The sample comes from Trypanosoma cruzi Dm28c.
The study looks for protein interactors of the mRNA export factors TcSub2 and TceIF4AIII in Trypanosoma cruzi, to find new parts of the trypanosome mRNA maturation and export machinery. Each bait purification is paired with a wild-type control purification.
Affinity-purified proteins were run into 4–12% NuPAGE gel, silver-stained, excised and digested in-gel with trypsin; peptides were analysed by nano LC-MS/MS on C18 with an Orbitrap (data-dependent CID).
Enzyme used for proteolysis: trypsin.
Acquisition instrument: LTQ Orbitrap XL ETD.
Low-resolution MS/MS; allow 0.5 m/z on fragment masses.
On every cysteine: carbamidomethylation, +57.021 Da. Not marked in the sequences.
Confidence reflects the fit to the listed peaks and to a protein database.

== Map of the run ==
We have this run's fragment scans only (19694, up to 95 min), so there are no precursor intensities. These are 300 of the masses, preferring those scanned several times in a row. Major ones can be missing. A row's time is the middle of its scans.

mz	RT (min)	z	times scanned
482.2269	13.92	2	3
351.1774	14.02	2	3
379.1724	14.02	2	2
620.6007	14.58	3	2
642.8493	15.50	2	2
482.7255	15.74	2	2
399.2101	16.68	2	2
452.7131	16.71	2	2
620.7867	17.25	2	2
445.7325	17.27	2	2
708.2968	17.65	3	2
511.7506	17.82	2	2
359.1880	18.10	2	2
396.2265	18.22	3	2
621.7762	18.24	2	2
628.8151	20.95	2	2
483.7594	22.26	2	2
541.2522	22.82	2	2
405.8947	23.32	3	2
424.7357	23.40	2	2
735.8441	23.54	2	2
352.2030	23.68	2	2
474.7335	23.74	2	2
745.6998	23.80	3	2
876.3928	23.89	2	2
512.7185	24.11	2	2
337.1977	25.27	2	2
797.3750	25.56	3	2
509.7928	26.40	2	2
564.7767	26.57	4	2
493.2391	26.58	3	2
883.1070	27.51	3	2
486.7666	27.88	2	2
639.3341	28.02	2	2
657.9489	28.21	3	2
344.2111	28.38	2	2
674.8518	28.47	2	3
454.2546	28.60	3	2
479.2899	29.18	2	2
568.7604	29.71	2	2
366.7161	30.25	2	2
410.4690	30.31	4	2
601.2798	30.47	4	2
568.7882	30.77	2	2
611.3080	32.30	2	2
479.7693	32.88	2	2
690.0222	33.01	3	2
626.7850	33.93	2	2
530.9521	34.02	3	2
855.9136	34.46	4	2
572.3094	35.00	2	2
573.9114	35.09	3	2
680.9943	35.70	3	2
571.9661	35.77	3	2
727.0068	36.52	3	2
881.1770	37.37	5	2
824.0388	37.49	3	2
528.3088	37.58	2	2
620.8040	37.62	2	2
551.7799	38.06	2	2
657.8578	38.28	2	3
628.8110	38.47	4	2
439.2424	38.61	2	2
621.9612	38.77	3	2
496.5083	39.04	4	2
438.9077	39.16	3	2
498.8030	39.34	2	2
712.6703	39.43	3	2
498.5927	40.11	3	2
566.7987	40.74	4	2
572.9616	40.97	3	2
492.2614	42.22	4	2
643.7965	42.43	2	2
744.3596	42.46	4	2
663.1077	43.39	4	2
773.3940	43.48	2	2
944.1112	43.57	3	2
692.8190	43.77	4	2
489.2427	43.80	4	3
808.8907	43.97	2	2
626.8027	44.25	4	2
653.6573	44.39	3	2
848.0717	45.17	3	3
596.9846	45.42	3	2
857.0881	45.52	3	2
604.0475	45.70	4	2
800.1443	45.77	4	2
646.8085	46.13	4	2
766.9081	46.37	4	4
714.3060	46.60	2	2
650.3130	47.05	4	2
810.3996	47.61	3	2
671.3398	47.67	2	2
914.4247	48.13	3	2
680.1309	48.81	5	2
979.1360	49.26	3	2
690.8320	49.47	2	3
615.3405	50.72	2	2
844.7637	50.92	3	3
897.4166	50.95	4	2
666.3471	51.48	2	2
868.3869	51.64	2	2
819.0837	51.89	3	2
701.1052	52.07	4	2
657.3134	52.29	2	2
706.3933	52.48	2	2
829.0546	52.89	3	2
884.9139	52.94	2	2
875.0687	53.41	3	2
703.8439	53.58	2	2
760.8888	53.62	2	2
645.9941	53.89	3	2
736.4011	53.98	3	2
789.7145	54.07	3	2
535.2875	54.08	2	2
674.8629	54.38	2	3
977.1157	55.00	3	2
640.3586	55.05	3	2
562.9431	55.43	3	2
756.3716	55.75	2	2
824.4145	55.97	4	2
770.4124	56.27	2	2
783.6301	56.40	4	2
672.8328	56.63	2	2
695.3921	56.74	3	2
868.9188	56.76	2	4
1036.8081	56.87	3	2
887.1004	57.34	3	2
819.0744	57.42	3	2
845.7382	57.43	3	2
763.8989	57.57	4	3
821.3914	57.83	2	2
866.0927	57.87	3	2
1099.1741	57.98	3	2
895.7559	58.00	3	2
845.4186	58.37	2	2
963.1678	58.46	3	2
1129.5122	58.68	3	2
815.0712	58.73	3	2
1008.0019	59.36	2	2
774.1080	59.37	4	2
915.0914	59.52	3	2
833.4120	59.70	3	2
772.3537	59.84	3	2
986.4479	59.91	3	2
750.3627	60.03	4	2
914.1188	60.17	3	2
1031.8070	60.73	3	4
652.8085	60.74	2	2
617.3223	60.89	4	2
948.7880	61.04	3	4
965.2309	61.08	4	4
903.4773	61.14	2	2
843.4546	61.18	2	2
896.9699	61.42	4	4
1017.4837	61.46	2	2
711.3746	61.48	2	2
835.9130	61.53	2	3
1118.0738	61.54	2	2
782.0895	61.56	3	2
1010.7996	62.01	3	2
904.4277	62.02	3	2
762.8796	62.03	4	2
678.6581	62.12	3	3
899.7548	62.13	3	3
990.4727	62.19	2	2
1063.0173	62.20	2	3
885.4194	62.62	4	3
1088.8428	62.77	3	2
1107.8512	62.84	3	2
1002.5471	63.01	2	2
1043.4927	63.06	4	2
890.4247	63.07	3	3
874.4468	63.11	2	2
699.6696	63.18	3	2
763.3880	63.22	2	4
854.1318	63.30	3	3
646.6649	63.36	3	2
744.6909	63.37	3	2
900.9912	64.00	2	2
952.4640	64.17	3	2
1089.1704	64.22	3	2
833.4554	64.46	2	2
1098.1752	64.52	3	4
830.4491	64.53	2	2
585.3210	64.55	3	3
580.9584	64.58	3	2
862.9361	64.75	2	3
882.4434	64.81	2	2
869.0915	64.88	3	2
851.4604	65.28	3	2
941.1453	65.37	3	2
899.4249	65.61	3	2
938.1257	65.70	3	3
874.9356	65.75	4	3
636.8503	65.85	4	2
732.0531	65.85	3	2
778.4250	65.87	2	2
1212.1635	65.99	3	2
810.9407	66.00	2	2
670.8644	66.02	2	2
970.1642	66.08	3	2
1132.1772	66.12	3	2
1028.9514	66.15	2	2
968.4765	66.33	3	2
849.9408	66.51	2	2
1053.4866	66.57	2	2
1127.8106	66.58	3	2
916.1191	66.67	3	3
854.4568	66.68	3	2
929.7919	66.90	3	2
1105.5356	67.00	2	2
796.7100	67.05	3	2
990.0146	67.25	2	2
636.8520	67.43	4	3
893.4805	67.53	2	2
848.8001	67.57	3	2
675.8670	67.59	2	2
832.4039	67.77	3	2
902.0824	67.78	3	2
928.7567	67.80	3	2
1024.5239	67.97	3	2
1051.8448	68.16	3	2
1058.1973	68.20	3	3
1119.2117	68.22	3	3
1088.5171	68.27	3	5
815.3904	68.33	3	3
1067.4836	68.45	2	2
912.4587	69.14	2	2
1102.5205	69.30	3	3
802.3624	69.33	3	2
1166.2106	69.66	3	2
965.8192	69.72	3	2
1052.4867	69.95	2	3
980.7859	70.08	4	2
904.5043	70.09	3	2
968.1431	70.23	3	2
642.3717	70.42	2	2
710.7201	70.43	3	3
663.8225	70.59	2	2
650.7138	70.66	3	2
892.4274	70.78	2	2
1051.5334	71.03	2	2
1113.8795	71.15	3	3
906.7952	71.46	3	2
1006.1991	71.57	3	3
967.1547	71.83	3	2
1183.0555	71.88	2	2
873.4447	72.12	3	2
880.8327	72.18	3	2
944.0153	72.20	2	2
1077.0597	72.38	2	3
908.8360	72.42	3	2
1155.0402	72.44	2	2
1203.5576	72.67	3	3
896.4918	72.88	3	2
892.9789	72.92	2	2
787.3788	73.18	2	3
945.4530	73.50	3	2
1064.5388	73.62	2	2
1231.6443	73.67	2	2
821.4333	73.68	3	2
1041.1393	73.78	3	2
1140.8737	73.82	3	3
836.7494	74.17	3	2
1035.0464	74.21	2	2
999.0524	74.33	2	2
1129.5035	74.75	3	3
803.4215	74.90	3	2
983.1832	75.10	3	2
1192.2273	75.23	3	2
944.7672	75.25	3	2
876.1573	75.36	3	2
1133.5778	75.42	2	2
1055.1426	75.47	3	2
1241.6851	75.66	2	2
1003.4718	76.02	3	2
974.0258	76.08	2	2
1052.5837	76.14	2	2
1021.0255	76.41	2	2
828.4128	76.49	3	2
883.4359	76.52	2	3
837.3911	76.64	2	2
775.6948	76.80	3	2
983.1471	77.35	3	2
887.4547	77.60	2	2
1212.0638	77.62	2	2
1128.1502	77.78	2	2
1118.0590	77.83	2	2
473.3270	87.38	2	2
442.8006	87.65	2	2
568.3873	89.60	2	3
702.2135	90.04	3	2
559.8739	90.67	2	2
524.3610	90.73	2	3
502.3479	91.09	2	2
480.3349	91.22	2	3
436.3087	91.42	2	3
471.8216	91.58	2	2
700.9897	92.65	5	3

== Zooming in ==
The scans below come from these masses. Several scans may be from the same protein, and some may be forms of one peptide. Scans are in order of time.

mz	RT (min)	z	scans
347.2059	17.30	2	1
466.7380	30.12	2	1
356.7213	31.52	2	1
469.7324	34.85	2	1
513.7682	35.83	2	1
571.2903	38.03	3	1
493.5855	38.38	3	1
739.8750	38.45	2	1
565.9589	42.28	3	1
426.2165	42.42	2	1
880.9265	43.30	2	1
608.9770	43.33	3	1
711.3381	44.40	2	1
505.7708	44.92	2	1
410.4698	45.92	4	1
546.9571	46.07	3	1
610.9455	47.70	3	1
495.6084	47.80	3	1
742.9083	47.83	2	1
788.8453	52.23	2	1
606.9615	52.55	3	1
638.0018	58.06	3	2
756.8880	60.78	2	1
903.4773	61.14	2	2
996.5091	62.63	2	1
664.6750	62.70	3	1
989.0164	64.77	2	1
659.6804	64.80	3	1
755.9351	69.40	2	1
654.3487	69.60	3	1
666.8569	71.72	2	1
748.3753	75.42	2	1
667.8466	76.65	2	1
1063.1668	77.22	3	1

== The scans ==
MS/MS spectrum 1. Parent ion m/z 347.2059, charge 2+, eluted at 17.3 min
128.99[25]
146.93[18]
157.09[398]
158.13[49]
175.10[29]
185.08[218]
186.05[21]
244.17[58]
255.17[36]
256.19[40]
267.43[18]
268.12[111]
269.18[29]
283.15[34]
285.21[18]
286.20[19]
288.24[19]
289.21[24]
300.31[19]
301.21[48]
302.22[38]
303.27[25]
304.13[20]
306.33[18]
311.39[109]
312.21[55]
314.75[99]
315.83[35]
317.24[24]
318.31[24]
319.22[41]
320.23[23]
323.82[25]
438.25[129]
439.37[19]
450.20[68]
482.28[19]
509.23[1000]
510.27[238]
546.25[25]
Explained peaks: 244.17 y2 | 438.25 y4 | 509.23 y5 | 255.17 y5^2 | 185.08 b2 | 256.19 b3 | 450.20 b5 | 157.09 a2 | 439.37 y4 M+1 | 510.27 y5 M+1
Candidates:
1. AIAGHPK (0.98)

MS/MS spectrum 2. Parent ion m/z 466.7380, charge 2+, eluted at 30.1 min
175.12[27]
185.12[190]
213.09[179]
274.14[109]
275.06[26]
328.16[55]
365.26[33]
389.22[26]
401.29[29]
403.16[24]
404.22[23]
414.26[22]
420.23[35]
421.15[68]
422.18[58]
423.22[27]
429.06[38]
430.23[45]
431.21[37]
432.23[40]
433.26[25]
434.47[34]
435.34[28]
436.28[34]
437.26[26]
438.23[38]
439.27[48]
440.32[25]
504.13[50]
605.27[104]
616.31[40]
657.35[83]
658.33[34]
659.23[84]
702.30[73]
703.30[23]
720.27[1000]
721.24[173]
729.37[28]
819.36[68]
Explained peaks: 175.12 y1 | 274.14 y2 | 389.22 y3 | 504.13 y4 | 605.27 y5 | 720.27 y6 | 819.36 y7 | 213.09 b2 | 328.16 b3 | 659.23 b6 | 702.30 y6-H2O | 185.12 a2 | 721.24 y6 M+1
Candidates:
1. IVDTDDVR (0.99)

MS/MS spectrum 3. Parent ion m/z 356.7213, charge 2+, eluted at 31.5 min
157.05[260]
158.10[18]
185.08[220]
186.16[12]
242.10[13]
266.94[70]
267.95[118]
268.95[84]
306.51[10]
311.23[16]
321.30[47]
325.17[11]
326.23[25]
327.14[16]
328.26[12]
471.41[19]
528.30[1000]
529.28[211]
Explained peaks: 528.30 y5 | 321.30 y6^2 | 185.08 b2 | 157.05 a2 | 529.28 y5 M+1
Candidates:
1. AIGLNPK (0.95)

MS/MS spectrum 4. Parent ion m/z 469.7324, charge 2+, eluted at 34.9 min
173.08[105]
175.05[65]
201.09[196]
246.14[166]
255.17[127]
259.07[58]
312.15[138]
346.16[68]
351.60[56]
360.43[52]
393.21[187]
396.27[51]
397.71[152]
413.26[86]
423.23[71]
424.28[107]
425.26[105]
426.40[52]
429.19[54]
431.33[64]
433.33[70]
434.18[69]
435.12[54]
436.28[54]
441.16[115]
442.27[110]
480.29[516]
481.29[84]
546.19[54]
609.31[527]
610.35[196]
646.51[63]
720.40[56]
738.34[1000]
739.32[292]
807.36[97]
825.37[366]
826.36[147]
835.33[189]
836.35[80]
Explained peaks: 175.05 y1 | 246.14 y2 | 393.21 y3 | 480.29 y4 | 609.31 y5 | 738.34 y6 | 825.37 y7 | 413.26 y7^2 | 201.09 b2 | 546.19 b5 | 720.40 y6-H2O | 807.36 y7-H2O | 312.15 b3-H2O | 441.16 b4-H2O | 173.08 a2 | 481.29 y4 M+1 | 610.35 y5 M+1 | 739.32 y6 M+1 | 826.36 y7 M+1
Candidates:
1. LSEESFAR (0.99)

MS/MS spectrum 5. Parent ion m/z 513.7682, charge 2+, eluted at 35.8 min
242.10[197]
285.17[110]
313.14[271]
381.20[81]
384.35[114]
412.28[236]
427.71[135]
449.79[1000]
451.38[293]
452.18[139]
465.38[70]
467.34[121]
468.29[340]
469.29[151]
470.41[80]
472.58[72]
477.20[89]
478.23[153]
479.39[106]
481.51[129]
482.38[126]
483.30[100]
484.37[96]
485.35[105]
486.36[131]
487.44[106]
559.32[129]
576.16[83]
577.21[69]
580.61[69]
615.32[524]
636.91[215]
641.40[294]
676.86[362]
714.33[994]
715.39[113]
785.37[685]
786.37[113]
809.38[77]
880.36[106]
Explained peaks: 381.20 y3 | 468.29 y4 | 615.32 y5 | 714.33 y6 | 785.37 y7 | 449.79 y8^2 | 485.35 y9^2 | 242.10 b3 | 313.14 b4 | 412.28 b5 | 559.32 b6 | 809.38 b8 | 880.36 b9 | 285.17 a4 | 715.39 y6 M+1 | 786.37 y7 M+1
Candidates:
1. GALAVM(ox)SYAK (0.99)

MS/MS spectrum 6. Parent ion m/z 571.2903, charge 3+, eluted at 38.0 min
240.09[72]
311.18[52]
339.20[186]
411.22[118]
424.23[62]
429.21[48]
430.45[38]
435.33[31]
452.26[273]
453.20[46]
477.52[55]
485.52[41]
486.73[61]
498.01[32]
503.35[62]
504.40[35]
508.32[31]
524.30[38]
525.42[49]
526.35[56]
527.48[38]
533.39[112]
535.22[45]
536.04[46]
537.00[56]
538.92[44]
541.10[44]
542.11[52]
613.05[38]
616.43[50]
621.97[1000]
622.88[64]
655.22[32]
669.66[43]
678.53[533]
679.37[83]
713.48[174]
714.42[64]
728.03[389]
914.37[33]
Explained peaks: 537.00 y9^2 | 621.97 y11^2 | 678.53 y12^2 | 728.03 y13^2 | 533.39 y4-H2O | 240.09 b2-H2O | 339.20 b3-H2O | 452.26 b4-H2O | 713.48 a7
Candidates:
1. EQVILGTEYAGEM(ox)KK (0.90)

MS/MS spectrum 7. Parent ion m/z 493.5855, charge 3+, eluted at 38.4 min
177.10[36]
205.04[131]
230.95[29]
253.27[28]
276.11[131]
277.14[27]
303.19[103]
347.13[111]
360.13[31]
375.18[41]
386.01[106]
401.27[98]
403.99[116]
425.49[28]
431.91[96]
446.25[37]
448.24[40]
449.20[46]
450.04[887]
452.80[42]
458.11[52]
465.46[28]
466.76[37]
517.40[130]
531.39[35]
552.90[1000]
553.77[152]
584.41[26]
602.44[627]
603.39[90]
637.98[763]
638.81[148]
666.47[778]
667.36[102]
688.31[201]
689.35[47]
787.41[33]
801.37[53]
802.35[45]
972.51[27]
Explained peaks: 303.19 y2 | 452.80 y7^2 | 517.40 y8^2 | 552.90 y9^2 | 602.44 y10^2 | 637.98 y11^2 | 666.47 y12^2 | 205.04 b2 | 276.11 b3 | 375.18 b4 | 446.25 b5 | 401.27 y3-NH3 | 177.10 a2 | 347.13 a4
Candidates:
1. FGAVAENCVLDKR (0.99)

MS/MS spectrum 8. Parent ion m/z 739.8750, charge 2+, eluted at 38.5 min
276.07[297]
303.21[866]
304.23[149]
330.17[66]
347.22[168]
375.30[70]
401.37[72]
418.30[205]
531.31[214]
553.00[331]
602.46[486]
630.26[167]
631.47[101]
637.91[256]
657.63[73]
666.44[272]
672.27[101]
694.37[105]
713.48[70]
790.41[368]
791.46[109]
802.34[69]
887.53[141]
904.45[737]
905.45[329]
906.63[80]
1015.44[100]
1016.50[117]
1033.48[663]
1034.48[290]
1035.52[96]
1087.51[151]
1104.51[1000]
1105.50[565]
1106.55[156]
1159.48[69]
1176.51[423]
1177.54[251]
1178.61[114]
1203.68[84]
The same neutral mass as scan 7, in a different charge state and at about the same time. Recurring here: that scan's b3, b4, y2, y9^2, y10^2, y11^2 and y12^2.
Explained peaks: 303.21 y2 | 418.30 y3 | 531.31 y4 | 630.26 y5 | 790.41 y6 | 904.45 y7 | 1033.48 y8 | 1104.51 y9 | 553.00 y9^2 | 1203.68 y10 | 602.46 y10^2 | 637.91 y11^2 | 666.44 y12^2 | 276.07 b3 | 375.30 b4 | 1176.51 b11 | 401.37 y3-NH3 | 1015.44 y8-H2O | 1016.50 y8-NH3 | 1087.51 y9-NH3 | 672.27 b7-NH3 | 1159.48 b11-NH3 | 347.22 a4 | 791.46 y6 M+1 | 905.45 y7 M+1 | 1034.48 y8 M+1 | 1105.50 y9 M+1 | 1177.54 b11 M+1
Candidates:
1. FGAVAENCVLDKR (0.99)

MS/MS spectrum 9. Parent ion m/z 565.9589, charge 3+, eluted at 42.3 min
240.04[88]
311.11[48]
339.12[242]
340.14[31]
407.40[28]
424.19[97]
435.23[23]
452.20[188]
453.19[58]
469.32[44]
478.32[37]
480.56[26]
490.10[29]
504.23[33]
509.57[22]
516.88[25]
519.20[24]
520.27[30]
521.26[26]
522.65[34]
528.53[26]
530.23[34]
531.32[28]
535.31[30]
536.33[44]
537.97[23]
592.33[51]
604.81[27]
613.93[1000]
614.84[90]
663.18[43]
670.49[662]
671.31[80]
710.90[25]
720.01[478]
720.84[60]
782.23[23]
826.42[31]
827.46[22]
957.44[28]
Relative to scan 6, the neutral mass is about 15.99 Da lighter. Moved by the same mass, divided by the ion's charge: that scan's y11^2 to 613.93, y12^2 to 670.49, y13^2 to 720.01.
Explained peaks: 535.31 y4 | 592.33 y5 | 826.42 y7 | 478.32 y8^2 | 613.93 y11^2 | 670.49 y12^2 | 720.01 y13^2 | 240.04 b2-H2O | 339.12 b3-H2O | 452.20 b4-H2O
Candidates:
1. EQVILGTEYAGEMKK (0.99)

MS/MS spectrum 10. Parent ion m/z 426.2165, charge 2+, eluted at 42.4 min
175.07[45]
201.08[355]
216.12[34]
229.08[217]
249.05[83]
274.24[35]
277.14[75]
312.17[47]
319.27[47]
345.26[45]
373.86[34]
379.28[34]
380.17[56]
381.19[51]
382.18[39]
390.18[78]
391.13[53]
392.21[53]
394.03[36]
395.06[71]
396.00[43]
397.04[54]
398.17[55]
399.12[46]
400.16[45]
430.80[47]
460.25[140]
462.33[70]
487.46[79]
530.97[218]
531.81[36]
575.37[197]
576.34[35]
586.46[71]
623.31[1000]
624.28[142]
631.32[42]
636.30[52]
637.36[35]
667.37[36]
Explained peaks: 175.07 y1 | 274.24 y2 | 345.26 y3 | 460.25 y4 | 623.31 y5 | 229.08 b2 | 201.08 a2 | 624.28 y5 M+1
Candidates:
1. DIYDAVR (0.80)

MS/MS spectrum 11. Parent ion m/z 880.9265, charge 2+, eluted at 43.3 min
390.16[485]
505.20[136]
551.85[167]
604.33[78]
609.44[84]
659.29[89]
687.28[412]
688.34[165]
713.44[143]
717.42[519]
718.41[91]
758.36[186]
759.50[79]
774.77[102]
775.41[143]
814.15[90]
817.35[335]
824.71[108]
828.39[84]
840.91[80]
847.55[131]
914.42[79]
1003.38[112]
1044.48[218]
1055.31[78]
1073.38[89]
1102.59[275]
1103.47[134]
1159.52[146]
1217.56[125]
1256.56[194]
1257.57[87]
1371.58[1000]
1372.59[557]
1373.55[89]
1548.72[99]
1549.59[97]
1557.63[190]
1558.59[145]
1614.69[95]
Compared with scan 2, this peptide measures about 828.38 Da heavier. Shared peaks include scan 2's b6. Moved by the same mass: scan 2's y1 to 1003.38 (y8 here), y2 to 1102.59 (y9 here), y3 to 1217.56 (y10 here), y6 to 1548.72 (y13 here).
Explained peaks: 390.16 y3 | 505.20 y4 | 604.33 y5 | 847.55 y7 | 1003.38 y8 | 1102.59 y9 | 551.85 y9^2 | 1217.56 y10 | 609.44 y10^2 | 717.42 y12^2 | 1548.72 y13 | 774.77 y13^2 | 659.29 b6 | 758.36 b7 | 914.42 b8 | 1256.56 b11 | 1371.58 b12 | 1557.63 b13 | 1614.69 b14 | 759.50 b7 M+1 | 1103.47 y9 M+1 | 1257.57 b11 M+1 | 1372.59 b12 M+1 | 1549.59 y13 M+1 | 1558.59 b13 M+1
Candidates:
1. IVDTDDVRENVDWGK (0.99)

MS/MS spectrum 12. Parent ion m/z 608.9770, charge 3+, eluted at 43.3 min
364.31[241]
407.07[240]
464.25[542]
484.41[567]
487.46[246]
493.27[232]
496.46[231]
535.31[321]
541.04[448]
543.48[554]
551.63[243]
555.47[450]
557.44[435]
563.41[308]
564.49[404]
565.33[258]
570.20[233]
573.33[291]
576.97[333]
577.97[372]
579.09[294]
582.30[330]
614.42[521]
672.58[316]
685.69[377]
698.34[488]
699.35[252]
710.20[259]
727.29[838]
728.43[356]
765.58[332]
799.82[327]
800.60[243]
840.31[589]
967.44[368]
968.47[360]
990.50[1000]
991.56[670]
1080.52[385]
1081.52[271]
Explained peaks: 407.07 y3 | 464.25 y4 | 535.31 y5 | 698.34 y6 | 493.27 y9^2 | 614.42 b5 | 727.29 b6 | 364.31 b6^2 | 564.49 b10^2 | 710.20 b13^2 | 840.31 b15^2 or b7 | 699.35 y6 M+1 | 728.43 b6 M+1
Candidates:
1. TREQVILGTEYAGEMK (0.90)

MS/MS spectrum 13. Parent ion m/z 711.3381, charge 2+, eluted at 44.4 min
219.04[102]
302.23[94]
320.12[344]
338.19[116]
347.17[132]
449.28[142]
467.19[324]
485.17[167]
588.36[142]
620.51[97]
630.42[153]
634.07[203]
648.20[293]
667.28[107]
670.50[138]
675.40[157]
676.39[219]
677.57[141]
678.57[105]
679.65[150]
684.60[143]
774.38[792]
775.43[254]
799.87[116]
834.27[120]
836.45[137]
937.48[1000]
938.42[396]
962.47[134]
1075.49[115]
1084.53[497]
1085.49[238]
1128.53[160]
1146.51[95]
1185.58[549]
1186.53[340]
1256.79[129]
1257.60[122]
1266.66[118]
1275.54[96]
Explained peaks: 347.17 y3 | 588.36 y5 | 774.38 y7 | 937.48 y8 | 1084.53 y9 | 1185.58 y10 | 338.19 b3 | 485.17 b4 | 648.20 b5 | 834.27 b7 | 962.47 b8 | 1075.49 b9 | 1146.51 b10 | 1275.54 b11 | 219.04 b2-H2O | 320.12 b3-H2O | 467.19 b4-H2O | 1128.53 b10-H2O | 775.43 y7 M+1 | 938.42 y8 M+1 | 1085.49 y9 M+1 | 1186.53 y10 M+1
Candidates:
1. (fo)-HATFYGEQLAEK (0.85)

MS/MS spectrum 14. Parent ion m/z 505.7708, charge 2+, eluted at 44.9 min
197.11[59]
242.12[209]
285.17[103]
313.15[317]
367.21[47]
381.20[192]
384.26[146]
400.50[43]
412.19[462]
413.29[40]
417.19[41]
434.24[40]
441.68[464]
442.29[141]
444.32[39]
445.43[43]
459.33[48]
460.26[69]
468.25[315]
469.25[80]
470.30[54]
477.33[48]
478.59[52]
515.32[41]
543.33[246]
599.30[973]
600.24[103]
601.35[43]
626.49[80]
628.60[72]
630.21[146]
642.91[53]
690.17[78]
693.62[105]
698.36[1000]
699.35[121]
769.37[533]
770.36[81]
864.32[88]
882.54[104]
Compared with scan 5, the neutral mass is about 15.99 Da lighter. The peaks in common include that scan's b3, b4, b5, y3 and y4. Moved by the same mass: scan 5's b6 to 543.33, b9 to 864.32, y5 to 599.30, y6 to 698.36, y7 to 769.37.
Explained peaks: 381.20 y3 | 468.25 y4 | 599.30 y5 | 698.36 y6 | 769.37 y7 | 882.54 y8 | 441.68 y8^2 | 477.33 y9^2 | 242.12 b3 | 313.15 b4 | 412.19 b5 | 543.33 b6 | 630.21 b7 | 864.32 b9 | 285.17 a4 | 384.26 a5 | 515.32 a6 | 413.29 b5 M+1 | 469.25 y4 M+1 | 600.24 y5 M+1 | 699.35 y6 M+1 | 770.36 y7 M+1
Candidates:
1. GALAVMSYAK (0.99)

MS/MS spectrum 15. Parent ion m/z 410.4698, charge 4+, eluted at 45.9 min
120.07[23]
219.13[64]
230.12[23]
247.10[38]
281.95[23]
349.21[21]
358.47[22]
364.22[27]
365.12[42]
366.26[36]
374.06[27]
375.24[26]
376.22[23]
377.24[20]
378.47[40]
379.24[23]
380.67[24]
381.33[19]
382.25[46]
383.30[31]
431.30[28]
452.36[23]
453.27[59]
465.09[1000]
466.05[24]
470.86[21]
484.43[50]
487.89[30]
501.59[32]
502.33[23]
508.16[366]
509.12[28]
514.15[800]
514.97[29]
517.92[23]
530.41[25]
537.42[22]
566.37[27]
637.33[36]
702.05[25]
Explained peaks: 453.27 y3 | 566.37 y4 | 517.92 y8^2 | 465.09 y11^3 | 514.15 y12^3 | 247.10 b2 | 537.42 b9^2 | 508.16 y12-H2O^3 | 219.13 a2 | 120.07 immonium F
Candidates:
1. VFTTRPYHALFMR (0.99)

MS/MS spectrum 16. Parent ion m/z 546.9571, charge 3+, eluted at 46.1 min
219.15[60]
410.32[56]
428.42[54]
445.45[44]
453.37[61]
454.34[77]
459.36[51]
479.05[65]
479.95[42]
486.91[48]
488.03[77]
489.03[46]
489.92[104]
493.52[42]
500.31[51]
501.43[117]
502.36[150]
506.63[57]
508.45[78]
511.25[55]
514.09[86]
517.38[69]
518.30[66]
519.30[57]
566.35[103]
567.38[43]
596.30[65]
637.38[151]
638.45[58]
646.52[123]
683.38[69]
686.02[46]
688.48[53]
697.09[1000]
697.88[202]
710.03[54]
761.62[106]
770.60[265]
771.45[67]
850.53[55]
The same neutral mass as scan 15, at another charge and at about the same time. The peaks in common include that scan's y3, y4 and y12^3.
Explained peaks: 453.37 y3 | 566.35 y4 | 637.38 y5 | 646.52 y10^2 | 697.09 y11^2 | 770.60 y12^2 | 514.09 y12^3 | 761.62 y12-H2O^2 | 219.15 a2 | 567.38 y4 M+1 | 638.45 y5 M+1
Candidates:
1. VFTTRPYHALFMR (0.99)

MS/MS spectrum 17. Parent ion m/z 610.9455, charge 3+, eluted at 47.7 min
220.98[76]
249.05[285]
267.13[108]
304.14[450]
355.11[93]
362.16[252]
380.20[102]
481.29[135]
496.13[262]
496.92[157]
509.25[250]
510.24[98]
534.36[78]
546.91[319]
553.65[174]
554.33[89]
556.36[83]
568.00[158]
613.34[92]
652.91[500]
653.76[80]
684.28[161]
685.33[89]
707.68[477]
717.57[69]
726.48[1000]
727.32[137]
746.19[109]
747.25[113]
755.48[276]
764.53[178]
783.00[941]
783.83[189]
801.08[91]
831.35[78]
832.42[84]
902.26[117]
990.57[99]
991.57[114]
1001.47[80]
Explained peaks: 304.14 y2 | 556.36 y4 | 613.34 y5 | 684.28 y6 | 831.35 y7 | 496.13 y8^2 | 553.65 y9^2 | 652.91 y11^2 | 726.48 y12^2 | 783.00 y13^2 | 568.00 y14^3 | 267.13 b2 | 380.20 b3 | 764.53 b13^2 | 717.57 y12-H2O^2 | 249.05 b2-H2O | 362.16 b3-H2O | 509.25 b4-H2O | 755.48 b13-H2O^2 | 510.24 b4-H2O M+1 | 685.33 y6 M+1
Candidates:
1. EHLFVVDCFAGHDER (0.99)

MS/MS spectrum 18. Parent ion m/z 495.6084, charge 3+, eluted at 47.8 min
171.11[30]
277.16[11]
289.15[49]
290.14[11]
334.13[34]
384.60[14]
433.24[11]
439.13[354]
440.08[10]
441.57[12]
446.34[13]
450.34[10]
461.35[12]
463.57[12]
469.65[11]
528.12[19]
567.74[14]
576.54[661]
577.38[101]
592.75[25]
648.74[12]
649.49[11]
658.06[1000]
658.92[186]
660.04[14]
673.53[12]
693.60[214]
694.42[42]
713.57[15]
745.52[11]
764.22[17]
Explained peaks: 576.54 y11^2 | 658.06 y12^2 | 439.13 y12^3 | 693.60 y13^2 | 171.11 b2 | 334.13 b3
Candidates:
1. VAYPLSHIEGALSK (0.90)

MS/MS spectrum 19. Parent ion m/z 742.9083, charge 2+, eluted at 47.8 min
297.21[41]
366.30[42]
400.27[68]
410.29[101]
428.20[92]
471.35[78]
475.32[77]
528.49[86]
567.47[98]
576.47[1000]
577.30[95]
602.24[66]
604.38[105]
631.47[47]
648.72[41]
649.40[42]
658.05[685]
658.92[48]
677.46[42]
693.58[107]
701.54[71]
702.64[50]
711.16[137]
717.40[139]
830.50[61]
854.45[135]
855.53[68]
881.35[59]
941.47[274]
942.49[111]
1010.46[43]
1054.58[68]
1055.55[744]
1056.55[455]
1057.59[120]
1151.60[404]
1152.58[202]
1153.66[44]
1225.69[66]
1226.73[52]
The same neutral mass as scan 18, in a different charge state and at about the same time. The peaks in common include that scan's y11^2, y12^2 and y13^2.
Explained peaks: 475.32 y5 | 604.38 y6 | 717.40 y7 | 854.45 y8 | 428.20 y8^2 | 941.47 y9 | 471.35 y9^2 | 1054.58 y10 | 1151.60 y11 | 576.47 y11^2 | 658.05 y12^2 | 693.58 y13^2 | 631.47 b6 | 881.35 b8 | 1010.46 b9 | 400.27 y4-H2O | 567.47 y11-H2O^2 | 855.53 y8 M+1 | 942.49 y9 M+1 | 1152.58 y11 M+1
Candidates:
1. VAYPLSHIEGALSK (0.99)

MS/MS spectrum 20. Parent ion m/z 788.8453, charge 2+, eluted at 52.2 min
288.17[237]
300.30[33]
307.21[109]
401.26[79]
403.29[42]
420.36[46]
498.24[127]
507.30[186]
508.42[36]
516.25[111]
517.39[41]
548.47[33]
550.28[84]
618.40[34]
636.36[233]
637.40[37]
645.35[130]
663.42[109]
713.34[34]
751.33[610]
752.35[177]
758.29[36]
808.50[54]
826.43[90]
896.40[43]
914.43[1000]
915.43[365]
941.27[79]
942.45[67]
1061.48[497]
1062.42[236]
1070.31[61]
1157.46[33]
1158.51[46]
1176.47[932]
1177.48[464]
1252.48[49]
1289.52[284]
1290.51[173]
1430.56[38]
Explained peaks: 307.21 y2 | 420.36 y3 | 507.30 y4 | 636.36 y5 | 751.33 y6 | 914.43 y7 | 1061.48 y8 | 1176.47 y9 | 1289.52 y10 | 288.17 b3 | 401.26 b4 | 516.25 b5 | 663.42 b6 | 826.43 b7 | 1157.46 b10 | 1430.56 b12 | 403.29 y3-NH3 | 618.40 y5-H2O | 896.40 y7-H2O | 1158.51 y9-H2O | 498.24 b5-H2O | 808.50 b7-H2O | 1252.48 b11-H2O | 645.35 b6-H2O or y10^2 | 508.42 y4 M+1 | 517.39 b5 M+1 | 637.40 y5 M+1 | 752.35 y6 M+1 | 915.43 y7 M+1 | 1062.42 y8 M+1 | 1177.48 y9 M+1 | 1290.51 y10 M+1
Candidates:
1. TGEIDFYDESICK (0.99)

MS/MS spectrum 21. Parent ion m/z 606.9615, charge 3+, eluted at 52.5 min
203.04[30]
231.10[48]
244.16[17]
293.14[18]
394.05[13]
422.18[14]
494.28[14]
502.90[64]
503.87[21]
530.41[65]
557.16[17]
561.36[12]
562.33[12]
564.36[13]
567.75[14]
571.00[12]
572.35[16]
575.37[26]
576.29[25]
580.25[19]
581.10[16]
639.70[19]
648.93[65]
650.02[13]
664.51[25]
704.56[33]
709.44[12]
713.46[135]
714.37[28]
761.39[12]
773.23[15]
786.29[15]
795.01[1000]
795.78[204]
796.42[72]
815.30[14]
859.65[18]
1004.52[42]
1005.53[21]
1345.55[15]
Explained peaks: 664.51 y6 | 1004.52 y9 | 502.90 y9^2 | 648.93 y11^2 | 713.46 y12^2 | 795.01 y13^2 | 530.41 y13^3 | 231.10 b2 | 575.37 y10-H2O^2 | 704.56 y12-H2O^2 | 203.04 a2 | 1005.53 y9 M+1
Candidates:
1. TEYEEYPGWGLHIPK (0.99)

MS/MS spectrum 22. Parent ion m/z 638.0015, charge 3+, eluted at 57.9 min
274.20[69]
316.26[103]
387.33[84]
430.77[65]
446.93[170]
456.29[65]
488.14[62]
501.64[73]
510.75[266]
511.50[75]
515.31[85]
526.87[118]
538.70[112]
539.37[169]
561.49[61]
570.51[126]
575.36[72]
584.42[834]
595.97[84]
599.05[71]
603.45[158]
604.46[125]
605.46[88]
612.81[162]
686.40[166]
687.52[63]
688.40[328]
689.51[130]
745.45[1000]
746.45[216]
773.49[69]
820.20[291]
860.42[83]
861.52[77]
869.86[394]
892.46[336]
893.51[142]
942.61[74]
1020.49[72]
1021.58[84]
Explained peaks: 274.20 y2 | 316.26 y5^2 | 688.40 y6 | 745.45 y7 | 892.46 y8 | 446.93 y8^2 | 526.87 y9^2 | 570.51 y10^2 | 539.37 b5 | 686.40 b6 | 773.49 b7 | 860.42 b8 | 430.77 b8^2 | 1020.49 b9 | 510.75 b9^2 | 584.42 b10^2 | 612.81 b11^2 | 820.20 b15^2 | 869.86 b16^2 | 561.49 y10-H2O^2 | 387.33 y3 or b7^2 | 689.51 y6 M+1 | 746.45 y7 M+1 | 893.51 y8 M+1
Candidates:
1. TARPIFSSCFGGPFLVR (0.99)

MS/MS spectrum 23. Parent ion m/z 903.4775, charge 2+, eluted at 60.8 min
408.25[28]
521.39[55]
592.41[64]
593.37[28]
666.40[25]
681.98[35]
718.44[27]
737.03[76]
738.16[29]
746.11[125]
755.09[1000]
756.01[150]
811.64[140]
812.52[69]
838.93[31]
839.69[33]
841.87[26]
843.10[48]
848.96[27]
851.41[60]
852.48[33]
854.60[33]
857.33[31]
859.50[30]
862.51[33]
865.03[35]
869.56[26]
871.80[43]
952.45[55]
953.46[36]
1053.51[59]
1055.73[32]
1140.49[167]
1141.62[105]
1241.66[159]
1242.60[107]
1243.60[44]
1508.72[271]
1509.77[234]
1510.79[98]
Explained peaks: 408.25 y3 | 521.39 y4 | 592.41 y5 | 851.41 y7 | 952.45 y8 | 1053.51 y9 | 1140.49 y10 | 1241.66 y11 | 1508.72 y14 | 755.09 y14^2 | 811.64 y15^2 | 666.40 b7 | 746.11 y14-H2O^2 | 593.37 y5 M+1 | 852.48 y7 M+1 | 953.46 y8 M+1 | 1141.62 y10 M+1 | 1242.60 y11 M+1 | 1509.77 y14 M+1
Candidates:
1. PSIPGLTSTTCVALNFK (0.99)

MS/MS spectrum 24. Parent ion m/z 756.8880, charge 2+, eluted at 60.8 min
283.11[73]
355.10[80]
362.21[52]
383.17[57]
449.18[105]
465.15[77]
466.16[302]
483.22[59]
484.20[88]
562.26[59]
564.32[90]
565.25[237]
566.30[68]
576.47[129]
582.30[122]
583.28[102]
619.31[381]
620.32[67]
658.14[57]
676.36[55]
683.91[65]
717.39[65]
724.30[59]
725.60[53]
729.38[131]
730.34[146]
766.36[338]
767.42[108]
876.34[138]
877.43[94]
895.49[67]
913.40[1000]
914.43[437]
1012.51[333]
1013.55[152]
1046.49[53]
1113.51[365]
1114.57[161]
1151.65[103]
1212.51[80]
Explained peaks: 362.21 y4 | 449.18 y5 | 562.26 y6 | 619.31 y7 | 766.36 y8 | 913.40 y9 | 1012.51 y10 | 1113.51 y11 | 1212.51 y12 | 1151.65 b11 | 895.49 y9-H2O | 283.11 b3-H2O | 383.17 b4-NH3 | 483.22 b5-H2O | 484.20 b5-NH3 | 582.30 b6-H2O | 729.38 b7-H2O | 730.34 b7-NH3 | 876.34 b8-H2O | 1046.49 b10-H2O | 620.32 y7 M+1 | 767.42 y8 M+1 | 877.43 b8-H2O M+1 | 914.43 y9 M+1 | 1013.55 y10 M+1 | 1114.57 y11 M+1
Candidates:
1. QGDVTVFFGLSGTGK (0.99)

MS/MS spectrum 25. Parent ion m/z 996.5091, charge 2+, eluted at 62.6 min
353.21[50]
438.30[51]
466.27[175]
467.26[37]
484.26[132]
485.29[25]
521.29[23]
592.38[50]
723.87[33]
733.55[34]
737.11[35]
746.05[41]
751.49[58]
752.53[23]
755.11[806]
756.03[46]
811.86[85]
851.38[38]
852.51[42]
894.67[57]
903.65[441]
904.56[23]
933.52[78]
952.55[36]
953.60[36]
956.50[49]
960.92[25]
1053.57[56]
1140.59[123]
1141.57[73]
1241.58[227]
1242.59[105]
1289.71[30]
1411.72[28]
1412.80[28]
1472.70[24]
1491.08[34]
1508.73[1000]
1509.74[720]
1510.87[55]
Relative to scan 23, this peptide measures about 186.06 Da heavier. Shared peaks include scan 23's y7, y8, y9, y10, y11, y14, y14^2 and y15^2. Moved by the same mass: that scan's b7 to 852.51 (b9 here).
Explained peaks: 521.29 y4 | 592.38 y5 | 851.38 y7 | 952.55 y8 | 1053.57 y9 | 1140.59 y10 | 1241.58 y11 | 1411.72 y13 | 1508.73 y14 | 755.11 y14^2 | 811.86 y15^2 | 903.65 y17^2 | 960.92 y18^2 | 484.26 b5 | 751.49 b8 | 852.51 b9 | 1141.57 b12 | 746.05 y14-H2O^2 | 353.21 b4-H2O | 466.27 b5-H2O | 733.55 b8-H2O | 485.29 b5 M+1 | 752.53 b8 M+1 | 1242.59 y11 M+1 | 1412.80 y13 M+1 | 1509.74 y14 M+1
Candidates:
1. ADPSIPGLTSTTCVALNFK (0.99)

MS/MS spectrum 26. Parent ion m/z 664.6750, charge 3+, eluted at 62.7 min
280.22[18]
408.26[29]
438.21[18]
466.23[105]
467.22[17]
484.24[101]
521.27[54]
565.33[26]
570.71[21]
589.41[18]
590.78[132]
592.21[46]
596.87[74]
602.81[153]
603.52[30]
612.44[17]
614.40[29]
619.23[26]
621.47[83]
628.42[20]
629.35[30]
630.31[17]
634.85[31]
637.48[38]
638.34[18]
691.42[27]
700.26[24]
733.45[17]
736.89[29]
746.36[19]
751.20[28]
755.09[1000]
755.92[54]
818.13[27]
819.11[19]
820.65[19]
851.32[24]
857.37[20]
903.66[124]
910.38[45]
Same neutral mass as scan 25, in a different charge state and at about the same time. The peaks in common include that scan's b5, y4, y5, y7, y14^2 and y17^2.
Explained peaks: 408.26 y3 | 521.27 y4 | 592.21 y5 | 691.42 y6 | 851.32 y7 | 570.71 y10^2 | 621.47 y11^2 | 755.09 y14^2 | 903.66 y17^2 | 484.24 b5 | 466.23 b5-H2O | 467.22 b5-H2O M+1
Candidates:
1. ADPSIPGLTSTTCVALNFK (0.99)

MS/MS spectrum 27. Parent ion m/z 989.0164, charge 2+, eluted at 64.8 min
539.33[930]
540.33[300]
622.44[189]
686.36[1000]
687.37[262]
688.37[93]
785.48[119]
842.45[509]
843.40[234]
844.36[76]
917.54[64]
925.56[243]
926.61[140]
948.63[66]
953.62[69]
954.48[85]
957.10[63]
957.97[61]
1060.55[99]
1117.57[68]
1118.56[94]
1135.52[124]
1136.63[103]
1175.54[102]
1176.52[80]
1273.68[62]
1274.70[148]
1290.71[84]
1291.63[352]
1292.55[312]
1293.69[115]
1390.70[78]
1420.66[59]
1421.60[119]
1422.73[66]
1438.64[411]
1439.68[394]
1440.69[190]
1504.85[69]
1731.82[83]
Explained peaks: 539.33 y5 | 686.36 y6 | 842.45 y8 | 1060.55 y10 | 1175.54 y11 | 1390.70 y13 | 688.37 b6 | 917.54 b8 | 1135.52 b10 | 1291.63 b12 | 1438.64 b13 | 1731.82 b16 | 1117.57 b10-H2O | 1118.56 b10-NH3 | 1273.68 b12-H2O | 1274.70 b12-NH3 | 1420.66 b13-H2O | 1421.60 b13-NH3 | 785.48 y7 or b7-NH3 | 540.33 y5 M+1 | 687.37 y6 M+1 | 843.40 y8 M+1 | 1136.63 b10 M+1 | 1176.52 y11 M+1 | 1292.55 b12 M+1 | 1422.73 b13-NH3 M+1 | 1439.68 b13 M+1
Candidates:
1. NVIFLTNDAFGVM(ox)PPVAR (0.99)

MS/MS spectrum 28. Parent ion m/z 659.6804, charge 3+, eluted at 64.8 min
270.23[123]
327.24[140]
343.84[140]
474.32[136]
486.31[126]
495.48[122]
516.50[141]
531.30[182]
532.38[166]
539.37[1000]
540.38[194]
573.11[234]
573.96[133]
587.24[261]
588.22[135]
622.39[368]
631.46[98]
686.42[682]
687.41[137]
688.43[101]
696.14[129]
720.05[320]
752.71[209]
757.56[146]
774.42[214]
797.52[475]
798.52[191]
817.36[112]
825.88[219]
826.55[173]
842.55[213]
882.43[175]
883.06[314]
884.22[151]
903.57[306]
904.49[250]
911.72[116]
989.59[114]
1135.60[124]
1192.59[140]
The same neutral mass as scan 27, at another charge and at about the same time. The peaks in common include scan 27's b10, y5, y6 and y8.
Explained peaks: 539.37 y5 | 270.23 y5^2 | 686.42 y6 | 343.84 y6^2 | 842.55 y8 | 989.59 y9 | 495.48 y9^2 | 696.14 y13^2 | 752.71 y14^2 | 825.88 y15^2 | 882.43 y16^2 | 327.24 b3 | 474.32 b4 | 587.24 b5 | 1135.60 b10 | 1192.59 b11 | 720.05 b13^2 | 540.38 y5 M+1 | 588.22 b5 M+1 | 687.41 y6 M+1
Candidates:
1. NVIFLTNDAFGVM(ox)PPVAR (0.99)

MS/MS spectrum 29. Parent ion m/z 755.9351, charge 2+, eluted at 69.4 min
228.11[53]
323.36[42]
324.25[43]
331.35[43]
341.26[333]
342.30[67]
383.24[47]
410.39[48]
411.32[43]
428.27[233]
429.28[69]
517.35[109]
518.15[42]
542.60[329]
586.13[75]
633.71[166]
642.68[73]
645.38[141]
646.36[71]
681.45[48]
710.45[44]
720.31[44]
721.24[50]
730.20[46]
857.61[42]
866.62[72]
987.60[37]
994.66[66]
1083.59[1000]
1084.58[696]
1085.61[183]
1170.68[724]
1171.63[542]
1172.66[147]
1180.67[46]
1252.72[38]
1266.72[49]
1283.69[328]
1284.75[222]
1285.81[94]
Explained peaks: 331.35 y3 | 517.35 y4 | 645.38 y5 | 857.61 y7 | 1083.59 y9 | 542.60 y9^2 | 1170.68 y10 | 1283.69 y11 | 228.11 b2 | 341.26 b3 | 428.27 b4 | 866.62 b8 | 994.66 b9 | 1180.67 b10 | 1266.72 y11-NH3 | 323.36 b3-H2O | 324.25 b3-NH3 | 410.39 b4-H2O | 518.15 y4 M+1 | 646.36 y5 M+1 | 1084.58 y9 M+1 | 1171.63 y10 M+1 | 1284.75 y11 M+1
Candidates:
1. NLLSPELVQWALK (0.99)

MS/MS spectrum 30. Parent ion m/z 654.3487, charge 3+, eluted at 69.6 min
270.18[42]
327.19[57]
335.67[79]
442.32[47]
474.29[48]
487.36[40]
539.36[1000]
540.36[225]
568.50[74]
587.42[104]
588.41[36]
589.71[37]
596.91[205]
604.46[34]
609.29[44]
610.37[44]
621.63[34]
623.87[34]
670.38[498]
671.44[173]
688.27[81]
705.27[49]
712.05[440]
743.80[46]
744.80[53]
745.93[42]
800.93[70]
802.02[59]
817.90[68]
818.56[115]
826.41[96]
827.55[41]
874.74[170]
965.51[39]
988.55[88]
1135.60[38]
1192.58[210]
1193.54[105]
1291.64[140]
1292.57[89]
Against scan 27, this peptide measures about 15.99 Da lighter. The peaks in common include scan 27's b10, b12 and y5. Shifted by that mass: that scan's y6 to 670.38, y8 to 826.41.
Explained peaks: 442.32 y4 | 539.36 y5 | 270.18 y5^2 | 670.38 y6 | 335.67 y6^2 | 826.41 y8 | 487.36 y9^2 | 817.90 y15^2 | 874.74 y16^2 | 474.29 b4 | 587.42 b5 | 988.55 b9 | 1135.60 b10 | 568.50 b10^2 | 1192.58 b11 | 596.91 b11^2 | 1291.64 b12 | 712.05 b13^2 | 688.27 b6 or y13^2 | 540.36 y5 M+1 | 588.41 b5 M+1 | 671.44 y6 M+1 | 827.55 y8 M+1 | 1193.54 b11 M+1 | 1292.57 b12 M+1
Candidates:
1. NVIFLTNDAFGVMPPVAR (0.99)

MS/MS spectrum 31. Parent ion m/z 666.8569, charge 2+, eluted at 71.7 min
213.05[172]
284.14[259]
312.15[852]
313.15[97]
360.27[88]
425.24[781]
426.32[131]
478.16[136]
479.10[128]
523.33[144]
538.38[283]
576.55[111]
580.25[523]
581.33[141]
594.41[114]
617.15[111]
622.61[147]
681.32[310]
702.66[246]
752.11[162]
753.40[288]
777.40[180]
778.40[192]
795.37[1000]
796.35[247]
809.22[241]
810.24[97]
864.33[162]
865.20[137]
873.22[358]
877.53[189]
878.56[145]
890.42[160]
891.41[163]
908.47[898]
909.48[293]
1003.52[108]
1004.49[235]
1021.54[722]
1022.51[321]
Explained peaks: 360.27 y4 | 523.33 y5 | 580.25 y6 | 681.32 y7 | 795.37 y8 | 908.47 y9 | 1021.54 y10 | 312.15 b2 | 425.24 b3 | 538.38 b4 | 753.40 b6 | 777.40 y8-H2O | 890.42 y9-H2O | 891.41 y9-NH3 | 1003.52 y10-H2O | 1004.49 y10-NH3 | 284.14 a2 | 426.32 b3 M+1 | 581.33 y6 M+1 | 796.35 y8 M+1 | 909.48 y9 M+1 | 1022.51 y10 M+1
Candidates:
1. (+26)-VWLLNTGYAGGR (0.70)

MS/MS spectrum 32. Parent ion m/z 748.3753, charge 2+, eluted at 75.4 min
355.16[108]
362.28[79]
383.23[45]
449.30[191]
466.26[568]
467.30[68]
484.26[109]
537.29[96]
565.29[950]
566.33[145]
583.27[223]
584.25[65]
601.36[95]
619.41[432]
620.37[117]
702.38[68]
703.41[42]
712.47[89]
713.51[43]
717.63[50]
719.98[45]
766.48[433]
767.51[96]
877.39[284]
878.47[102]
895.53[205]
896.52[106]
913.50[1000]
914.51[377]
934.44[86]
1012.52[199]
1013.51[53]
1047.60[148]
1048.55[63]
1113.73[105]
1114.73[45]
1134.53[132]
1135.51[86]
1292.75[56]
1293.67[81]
Compared with scan 24, the neutral mass is about 17.03 Da lighter. The peaks in common include scan 24's y4, y5, y7, y8, y9, y10 and y11. Moved by the same mass: that scan's b11 to 1134.53.
Explained peaks: 362.28 y4 | 449.30 y5 | 619.41 y7 | 766.48 y8 | 913.50 y9 | 1012.52 y10 | 1113.73 y11 | 383.23 b4 | 484.26 b5 | 583.27 b6 | 877.39 b8 | 934.44 b9 | 1047.60 b10 | 1134.53 b11 | 1292.75 b13 | 601.36 y7-H2O | 895.53 y9-H2O | 466.26 b5-H2O | 565.29 b6-H2O | 712.47 b7-H2O | 355.16 a4 | 702.38 a7 | 584.25 b6 M+1 | 620.37 y7 M+1 | 767.51 y8 M+1 | 878.47 b8 M+1 | 914.51 y9 M+1 | 1013.51 y10 M+1 | 1048.55 b10 M+1 | 1114.73 y11 M+1 | 1135.51 b11 M+1
Candidates:
1. (pyro)-QGDVTVFFGLSGTGK (0.99)

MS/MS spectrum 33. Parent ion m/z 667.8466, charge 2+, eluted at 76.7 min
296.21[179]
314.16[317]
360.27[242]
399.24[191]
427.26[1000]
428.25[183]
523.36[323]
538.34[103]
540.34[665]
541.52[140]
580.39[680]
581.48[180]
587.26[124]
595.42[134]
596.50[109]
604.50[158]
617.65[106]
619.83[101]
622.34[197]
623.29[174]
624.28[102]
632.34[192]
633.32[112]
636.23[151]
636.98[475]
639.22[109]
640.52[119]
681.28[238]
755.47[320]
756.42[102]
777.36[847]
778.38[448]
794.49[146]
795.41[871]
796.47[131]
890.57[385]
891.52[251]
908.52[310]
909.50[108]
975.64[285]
Explained peaks: 360.27 y4 | 523.36 y5 | 580.39 y6 | 681.28 y7 | 795.41 y8 | 908.52 y9 | 604.50 y11^2 | 314.16 b2 | 427.26 b3 | 540.34 b4 | 755.47 b6 | 975.64 b8 | 296.21 b2-H2O | 794.49 b7-H2O | 399.24 a3 | 428.25 b3 M+1 | 541.52 b4 M+1 | 581.48 y6 M+1 | 756.42 b6 M+1 | 796.47 y8 M+1 | 909.50 y9 M+1
Candidates:
1. (fo)-VWLLNTGYAGGR (0.90)

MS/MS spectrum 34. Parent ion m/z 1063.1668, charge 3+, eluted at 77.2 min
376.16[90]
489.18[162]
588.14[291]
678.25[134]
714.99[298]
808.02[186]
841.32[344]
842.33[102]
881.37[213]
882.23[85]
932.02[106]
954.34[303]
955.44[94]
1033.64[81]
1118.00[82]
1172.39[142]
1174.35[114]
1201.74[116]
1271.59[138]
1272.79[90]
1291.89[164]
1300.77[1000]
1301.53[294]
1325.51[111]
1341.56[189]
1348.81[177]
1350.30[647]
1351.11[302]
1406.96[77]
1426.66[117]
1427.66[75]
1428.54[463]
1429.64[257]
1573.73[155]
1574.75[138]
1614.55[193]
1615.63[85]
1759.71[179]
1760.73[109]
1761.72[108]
Explained peaks: 678.25 y6 | 841.32 y7 | 954.34 y8 | 1428.54 y12 | 714.99 y12^2 | 1614.55 y14 | 808.02 y14^2 | 881.37 y15^2 | 932.02 y16^2 | 1201.74 y21^2 | 1300.77 y23^2 | 1350.30 y24^2 | 1406.96 y25^2 | 376.16 b3 | 489.18 b4 | 588.14 b5 | 1325.51 b12 | 1426.66 b13 | 1573.73 b14 | 1759.71 b16 | 1118.00 b20^2 | 1174.35 b21^2 | 1341.56 y24-NH3^2 or y24-H2O^2 | 842.33 y7 M+1 | 955.44 y8 M+1 | 1427.66 b13 M+1 | 1429.64 y12 M+1 | 1574.75 b14 M+1 | 1615.63 y14 M+1 | 1760.73 b16 M+1
Candidates:
1. DM(ox)LIVPTPEELATFGEPDYVIYNAGECK (0.90)

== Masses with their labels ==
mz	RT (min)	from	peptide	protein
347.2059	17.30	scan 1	AIAGHPK	PEPCK
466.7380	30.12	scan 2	IVDTDDVR	PEPCK
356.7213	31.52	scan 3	AIGLNPK	PEPCK
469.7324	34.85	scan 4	LSEESFAR	PEPCK
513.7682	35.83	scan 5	GALAVM(ox)SYAK	PEPCK
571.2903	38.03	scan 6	EQVILGTEYAGEM(ox)KK	PEPCK
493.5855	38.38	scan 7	FGAVAENCVLDKR	PEPCK
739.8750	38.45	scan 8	FGAVAENCVLDKR	PEPCK
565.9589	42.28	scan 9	EQVILGTEYAGEMKK	PEPCK
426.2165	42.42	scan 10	DIYDAVR (uncertain)	PEPCK, if the peptide is right
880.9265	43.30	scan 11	IVDTDDVRENVDWGK	PEPCK
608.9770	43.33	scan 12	TREQVILGTEYAGEMK	PEPCK
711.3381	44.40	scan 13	(fo)-HATFYGEQLAEK	PEPCK
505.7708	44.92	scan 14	GALAVMSYAK	PEPCK
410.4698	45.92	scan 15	VFTTRPYHALFMR	PEPCK
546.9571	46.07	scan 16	VFTTRPYHALFMR	PEPCK
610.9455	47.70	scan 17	EHLFVVDCFAGHDER	PEPCK
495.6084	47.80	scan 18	VAYPLSHIEGALSK	PEPCK
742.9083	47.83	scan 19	VAYPLSHIEGALSK	PEPCK
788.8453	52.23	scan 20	TGEIDFYDESICK	PEPCK
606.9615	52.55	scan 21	TEYEEYPGWGLHIPK	a variant or close relative of PEPCK
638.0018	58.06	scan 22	TARPIFSSCFGGPFLVR	PEPCK
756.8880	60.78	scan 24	QGDVTVFFGLSGTGK	PEPCK
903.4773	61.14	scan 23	PSIPGLTSTTCVALNFK	PEPCK
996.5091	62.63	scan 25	ADPSIPGLTSTTCVALNFK	PEPCK
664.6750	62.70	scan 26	ADPSIPGLTSTTCVALNFK	PEPCK
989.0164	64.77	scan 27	NVIFLTNDAFGVM(ox)PPVAR	PEPCK
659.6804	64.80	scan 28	NVIFLTNDAFGVM(ox)PPVAR	PEPCK
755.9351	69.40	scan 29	NLLSPELVQWALK	PEPCK
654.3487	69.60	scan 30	NVIFLTNDAFGVMPPVAR	PEPCK
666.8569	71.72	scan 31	(+26)-VWLLNTGYAGGR (uncertain)	PEPCK, if the peptide is right
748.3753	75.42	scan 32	(pyro)-QGDVTVFFGLSGTGK	PEPCK
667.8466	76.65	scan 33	(fo)-VWLLNTGYAGGR	PEPCK
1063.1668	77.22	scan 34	DM(ox)LIVPTPEELATFGEPDYVIYNAGECK	PEPCK

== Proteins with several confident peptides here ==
- Scans 1, 2, 3, 4, 5, 6, 7, 8, 9, 11, 12, 13, 14, 15, 16, 17, 18, 19, 20, 21, 22, 23, 24, 25, 26, 27, 28, 29, 30, 32, 33 and 34: 23 peptides of Phosphoenolpyruvate carboxykinase (ATP), glycosomal (PEPCK, P51058) or of its close relatives. Scans 10 and 31 may belong here too.